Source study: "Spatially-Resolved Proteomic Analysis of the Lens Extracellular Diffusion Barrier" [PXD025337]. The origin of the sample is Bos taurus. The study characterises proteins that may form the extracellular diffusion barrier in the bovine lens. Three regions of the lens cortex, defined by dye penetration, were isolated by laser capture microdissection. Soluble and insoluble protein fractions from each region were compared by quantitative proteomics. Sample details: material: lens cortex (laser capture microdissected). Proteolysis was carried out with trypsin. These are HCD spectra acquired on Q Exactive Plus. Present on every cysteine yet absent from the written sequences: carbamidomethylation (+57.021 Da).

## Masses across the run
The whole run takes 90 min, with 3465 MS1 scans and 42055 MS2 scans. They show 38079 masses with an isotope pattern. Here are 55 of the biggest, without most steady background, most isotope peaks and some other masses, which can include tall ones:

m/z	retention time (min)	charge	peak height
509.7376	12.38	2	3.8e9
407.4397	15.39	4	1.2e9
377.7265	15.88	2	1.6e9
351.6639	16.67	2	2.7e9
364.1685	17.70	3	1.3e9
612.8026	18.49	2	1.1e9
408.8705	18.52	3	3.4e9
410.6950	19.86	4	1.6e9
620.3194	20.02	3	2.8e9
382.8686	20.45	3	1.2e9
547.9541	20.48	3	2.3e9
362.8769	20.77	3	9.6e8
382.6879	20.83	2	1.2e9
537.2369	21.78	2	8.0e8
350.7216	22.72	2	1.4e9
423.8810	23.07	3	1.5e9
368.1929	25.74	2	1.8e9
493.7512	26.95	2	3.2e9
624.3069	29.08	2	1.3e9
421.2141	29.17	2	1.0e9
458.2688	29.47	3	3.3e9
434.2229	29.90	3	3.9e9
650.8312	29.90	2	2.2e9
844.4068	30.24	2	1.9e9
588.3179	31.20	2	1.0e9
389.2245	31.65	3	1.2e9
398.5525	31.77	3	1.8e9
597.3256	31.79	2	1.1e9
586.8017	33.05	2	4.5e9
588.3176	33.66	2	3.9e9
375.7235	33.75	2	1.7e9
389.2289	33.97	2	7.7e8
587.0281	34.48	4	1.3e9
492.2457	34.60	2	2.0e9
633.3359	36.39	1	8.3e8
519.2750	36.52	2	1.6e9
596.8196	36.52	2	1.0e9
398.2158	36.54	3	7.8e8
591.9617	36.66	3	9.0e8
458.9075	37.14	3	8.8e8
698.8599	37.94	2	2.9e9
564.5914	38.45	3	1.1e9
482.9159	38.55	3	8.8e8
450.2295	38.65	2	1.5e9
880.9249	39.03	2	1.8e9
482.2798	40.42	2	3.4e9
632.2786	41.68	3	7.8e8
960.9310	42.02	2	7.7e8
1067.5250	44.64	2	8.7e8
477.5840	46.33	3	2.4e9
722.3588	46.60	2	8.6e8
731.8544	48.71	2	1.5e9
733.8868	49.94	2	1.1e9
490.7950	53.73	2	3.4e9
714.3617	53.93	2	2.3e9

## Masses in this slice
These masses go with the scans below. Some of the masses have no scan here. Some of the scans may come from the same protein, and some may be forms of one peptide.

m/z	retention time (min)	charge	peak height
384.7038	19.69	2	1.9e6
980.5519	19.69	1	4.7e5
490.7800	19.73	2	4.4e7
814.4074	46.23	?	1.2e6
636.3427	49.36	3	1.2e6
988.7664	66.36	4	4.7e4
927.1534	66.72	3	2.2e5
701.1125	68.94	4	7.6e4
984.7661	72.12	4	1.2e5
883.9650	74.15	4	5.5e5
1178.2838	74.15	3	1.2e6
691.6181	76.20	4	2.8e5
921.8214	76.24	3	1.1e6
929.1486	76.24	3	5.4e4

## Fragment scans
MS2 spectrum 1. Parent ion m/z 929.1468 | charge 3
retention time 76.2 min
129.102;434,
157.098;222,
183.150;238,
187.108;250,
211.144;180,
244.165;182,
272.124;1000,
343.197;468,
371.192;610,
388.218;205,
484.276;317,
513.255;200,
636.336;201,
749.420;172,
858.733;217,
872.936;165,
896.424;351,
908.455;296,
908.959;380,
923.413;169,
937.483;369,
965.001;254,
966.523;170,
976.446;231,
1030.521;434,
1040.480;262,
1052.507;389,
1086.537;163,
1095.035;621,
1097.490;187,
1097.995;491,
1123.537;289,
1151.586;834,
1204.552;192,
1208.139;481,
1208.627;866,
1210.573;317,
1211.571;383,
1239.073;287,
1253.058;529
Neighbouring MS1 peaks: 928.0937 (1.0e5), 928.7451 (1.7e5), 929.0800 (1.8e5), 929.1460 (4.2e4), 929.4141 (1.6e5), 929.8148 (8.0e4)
Fragment annotation: 129.102 = a2, 157.098 = b2, 272.124 = b3, 343.197 = a4, 371.192 = b4, 484.276 = b5, 513.255 = y5, 872.936 = y16(2+), 908.455 = y17(2+), 908.959 = y17(2+) isotope, 965.001 = y18(2+), 1030.521 = y19(2+), 1086.537 = y10-NH3, 1095.035 = y20(2+), 1151.586 = y21(2+), 1208.139 = y22(2+)
Best match: GVDVIIEMLANVNLSNDLNLLSHGGR plus a sodium ion in place of a proton (+21.982 Da), site not determined (confidence 0.40)
From: Zeta-crystallin (CRYZ, O97764), if the peptide is right

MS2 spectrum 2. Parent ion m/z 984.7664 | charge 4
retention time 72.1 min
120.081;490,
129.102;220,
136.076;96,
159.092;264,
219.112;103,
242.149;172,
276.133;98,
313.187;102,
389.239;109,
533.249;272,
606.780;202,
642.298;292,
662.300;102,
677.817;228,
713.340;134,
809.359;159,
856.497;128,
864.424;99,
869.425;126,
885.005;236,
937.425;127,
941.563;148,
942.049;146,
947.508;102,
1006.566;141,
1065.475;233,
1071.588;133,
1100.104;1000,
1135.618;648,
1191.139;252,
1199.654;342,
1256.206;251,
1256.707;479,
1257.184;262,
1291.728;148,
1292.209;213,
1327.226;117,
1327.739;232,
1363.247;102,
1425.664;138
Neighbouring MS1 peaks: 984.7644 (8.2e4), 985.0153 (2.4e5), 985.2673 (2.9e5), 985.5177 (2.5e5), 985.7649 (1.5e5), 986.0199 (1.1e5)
Fragment annotation: 120.081 = Imm-F, 129.102 = y1-H2O, 136.076 = Imm-Y, 159.092 = Imm-W, 219.112 = FA internal, 242.149 = LQ internal, 276.133 = FQ internal, 313.187 = ALQ internal, 389.239 = y3, 533.249 = b5, 606.780 = b10(2+), 642.298 = b11(2+), 662.300 = b6, 677.817 = b12(2+), 713.340 = b13(2+), 809.359 = b7, 856.497 = y14(2+), 869.425 = b16(2+), 885.005 = y15(2+), 937.425 = b8, 941.563 = y16(2+), 947.508 = y8, 1065.475 = b9, 1071.588 = y18(2+), 1100.104 = y19(2+), 1135.618 = y20(2+), 1191.139 = y21-NH3(2+), 1199.654 = y21(2+), 1256.206 = y22(2+), 1256.707 = y11, 1291.728 = y23(2+), 1327.226 = y24(2+), 1425.664 = b13
Best match: SSTKEEFQQFAAALQAGMEIGWLRPVIGPQYLLEK (confidence 0.99)
From: Zeta-crystallin (CRYZ, O97764)

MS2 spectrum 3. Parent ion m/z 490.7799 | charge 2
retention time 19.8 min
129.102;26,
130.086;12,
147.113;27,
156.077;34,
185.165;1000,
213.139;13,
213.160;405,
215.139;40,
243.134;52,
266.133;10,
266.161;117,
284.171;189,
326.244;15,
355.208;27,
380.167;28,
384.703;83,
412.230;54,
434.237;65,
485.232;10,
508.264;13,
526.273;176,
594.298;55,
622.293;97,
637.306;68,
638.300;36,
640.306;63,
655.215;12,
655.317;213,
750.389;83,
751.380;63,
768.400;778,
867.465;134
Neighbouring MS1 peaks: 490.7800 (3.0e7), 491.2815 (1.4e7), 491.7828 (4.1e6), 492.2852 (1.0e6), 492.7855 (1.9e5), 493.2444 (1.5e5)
Fragment annotation: 129.102 = y1-H2O, 130.086 = y1-NH3, 147.113 = y1, 185.165 = a2, 213.160 = b2, 215.139 = LE-CO internal, 243.134 = LE internal, 266.161 = y2-H2O, 284.171 = y2, 326.244 = b3, 355.208 = y3, 380.167 = NGAH internal, 384.703 = y7(2+), 412.230 = y4, 434.237 = y8(2+), 526.273 = y5, 637.306 = y6-H2O, 655.317 = y6, 750.389 = y7-H2O, 768.400 = y7, 867.465 = y8
Best match: IVLENGAHK (confidence 0.99)
From: Zeta-crystallin (CRYZ, O97764)

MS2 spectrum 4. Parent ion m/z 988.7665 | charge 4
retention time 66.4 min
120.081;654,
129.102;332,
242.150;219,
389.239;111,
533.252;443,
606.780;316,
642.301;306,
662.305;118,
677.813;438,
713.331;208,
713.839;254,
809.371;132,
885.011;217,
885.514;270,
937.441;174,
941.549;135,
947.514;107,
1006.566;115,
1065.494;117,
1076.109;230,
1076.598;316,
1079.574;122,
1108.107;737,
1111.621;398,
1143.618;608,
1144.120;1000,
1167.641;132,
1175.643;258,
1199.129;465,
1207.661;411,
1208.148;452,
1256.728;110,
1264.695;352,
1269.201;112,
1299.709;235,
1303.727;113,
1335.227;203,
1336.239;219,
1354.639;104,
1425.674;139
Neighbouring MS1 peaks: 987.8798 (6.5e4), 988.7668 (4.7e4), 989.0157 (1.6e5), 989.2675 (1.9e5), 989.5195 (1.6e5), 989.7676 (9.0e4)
Relative to scan 2, the neutral mass is about 16.00 Da heavier. Recurring here: scan 2's b12(2+), b13, b13(2+), y3, y8, y11, y15(2+) and y16(2+). Moved by the same mass, divided by the ion's charge: that scan's y18(2+) to 1079.574, y19(2+) to 1108.107, y20(2+) to 1143.618, y21(2+) to 1207.661, y23(2+) to 1299.709.
Fragment annotation: 120.081 = Imm-F, 129.102 = y1-H2O, 242.150 = LQ internal, 389.239 = y3, 533.252 = b5, 606.780 = b10(2+), 642.301 = b11(2+), 662.305 = b6, 677.813 = b12(2+), 713.331 = b13(2+), 713.839 = b13(2+) isotope, 809.371 = b7, 885.011 = y15(2+), 885.514 = y15(2+) isotope, 937.441 = b8, 941.549 = y16(2+), 947.514 = y8, 1065.494 = b9, 1076.109 = y19-CH4SO(2+), 1079.574 = y18(2+), 1108.107 = y19(2+), 1111.621 = y20-CH4SO(2+), 1143.618 = y20(2+), 1144.120 = y20(2+) isotope, 1175.643 = y21-CH4SO(2+), 1199.129 = y21-NH3(2+), 1207.661 = y21(2+), 1256.728 = y11, 1299.709 = y23(2+), 1335.227 = y24(2+), 1354.639 = b12, 1425.674 = b13
Best match: SSTKEEFQQFAAALQAGM(ox)EIGWLRPVIGPQYLLEK (confidence 0.99)
From: Zeta-crystallin (CRYZ, O97764)

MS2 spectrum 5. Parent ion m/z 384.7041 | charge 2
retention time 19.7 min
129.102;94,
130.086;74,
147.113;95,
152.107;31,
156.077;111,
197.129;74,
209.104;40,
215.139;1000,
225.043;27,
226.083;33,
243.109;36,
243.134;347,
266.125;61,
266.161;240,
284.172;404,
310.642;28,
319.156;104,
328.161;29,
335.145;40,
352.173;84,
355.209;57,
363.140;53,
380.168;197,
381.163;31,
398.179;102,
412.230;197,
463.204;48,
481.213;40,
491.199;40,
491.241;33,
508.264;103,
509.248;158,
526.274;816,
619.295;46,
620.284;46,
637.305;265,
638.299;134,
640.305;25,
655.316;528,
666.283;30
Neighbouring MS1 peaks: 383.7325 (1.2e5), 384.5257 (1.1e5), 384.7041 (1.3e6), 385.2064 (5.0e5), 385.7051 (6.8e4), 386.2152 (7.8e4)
Compared with scan 3, the neutral mass is about 212.15 Da lighter. Recurring here: that scan's y1, y2, y3, y4, y5 and y6. Shifted by that mass, divided by the ion's charge: scan 3's y8(2+) to 328.161 (y6(2+) here).
Fragment annotation: 129.102 = y1-H2O, 130.086 = y1-NH3, 147.113 = y1, 209.104 = AH internal, 215.139 = a2, 243.109 = NGA internal, 243.134 = b2, 266.125 = GAH internal, 266.161 = y2-H2O, 284.172 = y2, 319.156 = y6-H2O(2+), 328.161 = y6(2+), 355.209 = y3, 380.168 = NGAH internal, 412.230 = y4, 509.248 = y5-NH3, 526.274 = y5, 637.305 = y6-H2O, 655.316 = y6
Best match: LENGAHK (confidence 0.99)
From: Zeta-crystallin (CRYZ, O97764)

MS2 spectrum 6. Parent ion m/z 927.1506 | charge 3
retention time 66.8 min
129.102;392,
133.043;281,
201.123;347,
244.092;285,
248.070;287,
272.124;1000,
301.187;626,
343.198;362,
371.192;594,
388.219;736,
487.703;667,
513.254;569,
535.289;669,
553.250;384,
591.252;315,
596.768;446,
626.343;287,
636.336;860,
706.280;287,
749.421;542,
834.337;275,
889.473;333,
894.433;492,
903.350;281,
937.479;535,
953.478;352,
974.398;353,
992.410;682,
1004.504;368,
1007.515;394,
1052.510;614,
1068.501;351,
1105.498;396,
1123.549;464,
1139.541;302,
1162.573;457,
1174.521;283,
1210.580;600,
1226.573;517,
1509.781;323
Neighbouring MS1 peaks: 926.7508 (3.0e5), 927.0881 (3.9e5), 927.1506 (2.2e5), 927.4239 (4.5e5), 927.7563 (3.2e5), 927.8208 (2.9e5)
Fragment annotation: 129.102 = a2, 272.124 = b3, 343.198 = a4, 371.192 = b4, 513.254 = y5, 626.343 = y6, 1509.781 = y14
Best match: GVDVIIEM(ox)LANVNLSNDLNLLSHGGR (confidence 0.60)
From: Zeta-crystallin (CRYZ, O97764), if the peptide is right

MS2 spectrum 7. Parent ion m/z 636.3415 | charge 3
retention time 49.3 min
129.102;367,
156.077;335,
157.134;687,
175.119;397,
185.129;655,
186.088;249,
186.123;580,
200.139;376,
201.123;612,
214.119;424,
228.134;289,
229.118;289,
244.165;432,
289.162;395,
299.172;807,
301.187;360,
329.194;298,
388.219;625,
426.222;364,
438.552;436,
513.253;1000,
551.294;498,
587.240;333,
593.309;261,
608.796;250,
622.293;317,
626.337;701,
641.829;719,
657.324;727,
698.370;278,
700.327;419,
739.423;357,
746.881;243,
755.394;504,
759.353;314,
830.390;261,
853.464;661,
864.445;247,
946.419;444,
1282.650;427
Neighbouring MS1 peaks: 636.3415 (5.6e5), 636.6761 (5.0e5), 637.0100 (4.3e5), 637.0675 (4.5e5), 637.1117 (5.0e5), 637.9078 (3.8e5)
Fragment annotation: 157.134 = a2, 175.119 = y1, 185.129 = b2, 186.088 = AN internal, 186.123 = NV-CO internal, 200.139 = NL-CO internal, 201.123 = LS internal, 214.119 = NV internal, 228.134 = NL internal, 229.118 = DL internal, 289.162 = y3, 299.172 = b3, 426.222 = y4, 513.253 = y5, 626.337 = y6, 641.829 = y12(2+), 698.370 = y13(2+), 739.423 = y7, 746.881 = y14-NH3(2+), 755.394 = y14(2+), 853.464 = y8, 1282.650 = y12
Best match: LANVNLSNDLNLLSHGGR (confidence 0.99)
From: Zeta-crystallin (CRYZ, O97764)

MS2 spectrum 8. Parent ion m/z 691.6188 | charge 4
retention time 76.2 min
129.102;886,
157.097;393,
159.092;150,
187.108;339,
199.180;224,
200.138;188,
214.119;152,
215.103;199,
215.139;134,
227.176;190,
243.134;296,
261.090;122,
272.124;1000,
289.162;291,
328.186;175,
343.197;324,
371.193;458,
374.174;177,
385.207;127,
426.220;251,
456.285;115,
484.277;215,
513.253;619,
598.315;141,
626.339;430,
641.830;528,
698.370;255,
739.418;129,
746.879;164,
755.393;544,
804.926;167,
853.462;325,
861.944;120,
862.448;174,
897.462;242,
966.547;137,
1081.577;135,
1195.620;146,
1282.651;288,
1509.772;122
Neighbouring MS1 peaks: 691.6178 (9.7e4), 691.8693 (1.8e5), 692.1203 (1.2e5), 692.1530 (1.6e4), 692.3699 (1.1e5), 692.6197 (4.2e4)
Relative to scan 7, this peptide measures about 856.44 Da heavier. Shared peaks include that scan's y5, y6, y7, y8, y12, y12(2+), y13(2+) and y14(2+).
Fragment annotation: 129.102 = a2, 157.097 = b2, 187.108 = VD-CO internal, 199.180 = II-CO internal, 214.119 = NV internal, 215.103 = VD internal, 215.139 = IE-CO internal, 227.176 = II internal, 243.134 = IE internal, 261.090 = EM internal, 272.124 = b3, 289.162 = y3, 328.186 = DVI internal, 343.197 = a4, 371.193 = b4, 374.174 = IEM internal, 426.220 = y4, 456.285 = a5, 484.277 = b5, 513.253 = y5, 598.315 = y11(2+), 626.339 = y6, 641.830 = y12(2+), 698.370 = y13(2+), 739.418 = y7, 746.879 = y14-NH3(2+), 755.393 = y14(2+), 804.926 = y15(2+), 853.462 = y8, 861.944 = y16(2+), 862.448 = y16(2+) isotope, 897.462 = y17(2+), 966.547 = y9, 1081.577 = y10, 1195.620 = y11, 1282.651 = y12, 1509.772 = y14
Best match: GVDVIIEMLANVNLSNDLNLLSHGGR (confidence 0.99)
From: Zeta-crystallin (CRYZ, O97764)

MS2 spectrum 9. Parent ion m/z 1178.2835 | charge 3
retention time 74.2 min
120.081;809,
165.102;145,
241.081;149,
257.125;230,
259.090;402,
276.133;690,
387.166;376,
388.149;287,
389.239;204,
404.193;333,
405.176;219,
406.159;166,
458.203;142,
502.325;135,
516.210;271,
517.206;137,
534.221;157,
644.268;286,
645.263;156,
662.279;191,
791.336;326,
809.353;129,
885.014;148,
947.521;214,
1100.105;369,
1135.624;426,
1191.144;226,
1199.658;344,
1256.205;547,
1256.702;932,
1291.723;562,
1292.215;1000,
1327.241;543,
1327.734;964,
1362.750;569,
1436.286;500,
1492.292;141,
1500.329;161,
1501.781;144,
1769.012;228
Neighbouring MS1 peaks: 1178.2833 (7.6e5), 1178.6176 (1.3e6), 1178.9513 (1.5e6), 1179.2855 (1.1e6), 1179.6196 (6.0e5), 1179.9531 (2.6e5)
Against scan 2, this peptide measures about 403.21 Da lighter. Shared peaks include scan 2's y11, y15(2+), y19(2+), y20(2+), y21(2+), y22(2+), y23(2+) and y24(2+). Shifted by that mass: scan 2's b6 to 259.090 (b2 here), b7 to 406.159 (b3 here), b8 to 534.221 (b4 here), b9 to 662.279 (b5 here).
Fragment annotation: 120.081 = Imm-F, 241.081 = b2-H2O, 257.125 = QQ internal, 259.090 = b2, 276.133 = FQ internal, 387.166 = EFQ-H2O internal, 388.149 = b3-H2O, 389.239 = y3, 404.193 = FQQ internal, 405.176 = EFQ internal, 406.159 = b3, 502.325 = y4, 516.210 = b4-H2O, 534.221 = b4, 644.268 = b5-H2O, 645.263 = b5-NH3, 662.279 = b5, 791.336 = b6-H2O, 809.353 = b6, 885.014 = y15(2+), 947.521 = y8, 1100.105 = y19(2+), 1135.624 = y20(2+), 1191.144 = y21-NH3(2+), 1199.658 = y21(2+), 1256.205 = y22(2+), 1256.702 = y11, 1291.723 = y23(2+), 1292.215 = y23(2+) isotope, 1327.241 = y24(2+), 1327.734 = y24(2+) isotope, 1362.750 = y25(2+), 1436.286 = y26(2+), 1500.329 = y27(2+), 1769.012 = y15
Best match: EEFQQFAAALQAGMEIGWLRPVIGPQYLLEK (confidence 0.99)
From: Zeta-crystallin (CRYZ, O97764)

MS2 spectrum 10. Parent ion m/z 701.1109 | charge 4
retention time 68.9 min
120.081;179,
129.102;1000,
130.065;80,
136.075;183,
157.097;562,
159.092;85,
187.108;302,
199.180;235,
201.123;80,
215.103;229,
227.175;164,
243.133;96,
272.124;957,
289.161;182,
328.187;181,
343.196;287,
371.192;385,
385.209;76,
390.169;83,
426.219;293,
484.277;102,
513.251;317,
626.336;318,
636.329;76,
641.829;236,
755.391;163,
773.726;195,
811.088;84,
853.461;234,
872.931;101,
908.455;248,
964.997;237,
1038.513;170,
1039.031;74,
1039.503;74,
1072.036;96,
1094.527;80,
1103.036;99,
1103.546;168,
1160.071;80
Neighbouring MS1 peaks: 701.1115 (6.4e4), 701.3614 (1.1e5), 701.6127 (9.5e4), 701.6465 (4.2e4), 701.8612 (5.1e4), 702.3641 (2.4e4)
Compared with scan 8, the neutral mass is about 37.97 Da heavier. The peaks in common include that scan's b3, b4, b5, y3, y4, y5, y6 and y8.
Fragment annotation: 129.102 = a2, 157.097 = b2, 187.108 = VD-CO internal, 199.180 = II-CO internal, 201.123 = LS internal, 215.103 = VD internal, 227.175 = II internal, 243.133 = IE internal, 272.124 = b3, 289.161 = y3, 328.187 = DVI internal, 343.196 = a4, 371.192 = b4, 390.169 = IEM(ox) internal, 426.219 = y4, 484.277 = b5, 513.251 = y5, 626.336 = y6, 811.088 = y22(3+), 853.461 = y8, 872.931 = y16(2+), 908.455 = y17(2+), 964.997 = y18(2+), 1038.513 = y19(2+), 1094.527 = y20-NH3(2+), 1103.036 = y20(2+), 1103.546 = y10
Best match: GVDVIIEM(ox)LANVNLSNDLNLLSHGGR plus a sodium ion in place of a proton (+21.982 Da), site not determined (confidence 0.90)
From: Zeta-crystallin (CRYZ, O97764)

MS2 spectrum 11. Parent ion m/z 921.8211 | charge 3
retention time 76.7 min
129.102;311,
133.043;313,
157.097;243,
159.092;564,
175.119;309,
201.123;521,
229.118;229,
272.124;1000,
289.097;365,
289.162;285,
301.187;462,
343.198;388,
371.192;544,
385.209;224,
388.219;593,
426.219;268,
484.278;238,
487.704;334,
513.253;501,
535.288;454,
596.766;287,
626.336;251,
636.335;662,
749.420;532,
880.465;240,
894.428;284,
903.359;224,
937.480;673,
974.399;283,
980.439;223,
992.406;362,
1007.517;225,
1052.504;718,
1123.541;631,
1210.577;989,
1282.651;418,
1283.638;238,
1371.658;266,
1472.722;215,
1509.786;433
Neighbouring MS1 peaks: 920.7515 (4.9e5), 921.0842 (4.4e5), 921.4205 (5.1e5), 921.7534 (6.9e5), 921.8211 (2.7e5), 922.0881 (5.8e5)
The same neutral mass as scan 8, in a different charge state. Recurring here: scan 8's b4, b5, y3, y4, y5, y6, y12 and y14.
Fragment annotation: 129.102 = a2, 157.097 = b2, 175.119 = y1, 272.124 = b3, 289.162 = y3, 343.198 = a4, 371.192 = b4, 426.219 = y4, 484.278 = b5, 513.253 = y5, 626.336 = y6, 1282.651 = y12, 1509.786 = y14
Best match: GVDVIIEMLANVNLSNDLNLLSHGGR (confidence 0.90)
From: Zeta-crystallin (CRYZ, O97764)

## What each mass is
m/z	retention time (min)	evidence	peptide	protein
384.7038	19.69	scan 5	LENGAHK	CRYZ
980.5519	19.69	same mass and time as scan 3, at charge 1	IVLENGAHK	CRYZ
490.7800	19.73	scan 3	IVLENGAHK	CRYZ
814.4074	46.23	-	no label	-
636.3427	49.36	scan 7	LANVNLSNDLNLLSHGGR	CRYZ
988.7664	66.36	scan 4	SSTKEEFQQFAAALQAGM(ox)EIGWLRPVIGPQYLLEK	CRYZ
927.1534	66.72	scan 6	GVDVIIEM(ox)LANVNLSNDLNLLSHGGR (uncertain)	CRYZ, if the peptide is right
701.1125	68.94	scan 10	GVDVIIEM(ox)LANVNLSNDLNLLSHGGR with a sodium ion in place of a proton (+21.982 Da); the site is not settled	CRYZ
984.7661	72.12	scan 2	SSTKEEFQQFAAALQAGMEIGWLRPVIGPQYLLEK	CRYZ
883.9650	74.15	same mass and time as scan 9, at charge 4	EEFQQFAAALQAGMEIGWLRPVIGPQYLLEK	CRYZ
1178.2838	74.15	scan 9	EEFQQFAAALQAGMEIGWLRPVIGPQYLLEK	CRYZ
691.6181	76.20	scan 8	GVDVIIEMLANVNLSNDLNLLSHGGR	CRYZ
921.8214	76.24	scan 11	GVDVIIEMLANVNLSNDLNLLSHGGR	CRYZ
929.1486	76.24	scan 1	GVDVIIEMLANVNLSNDLNLLSHGGR + a sodium ion in place of a proton (+21.982 Da) (site open) (only a guess)	CRYZ, if the peptide is right

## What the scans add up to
- Scans 2, 3, 4, 5, 7, 8, 9, 10 and 11: 6 peptides of Zeta-crystallin (CRYZ, O97764). These scans cover residues 188-196, 217-242 and 273-307 of its 330 residues. Scans 1 and 6 may belong here too.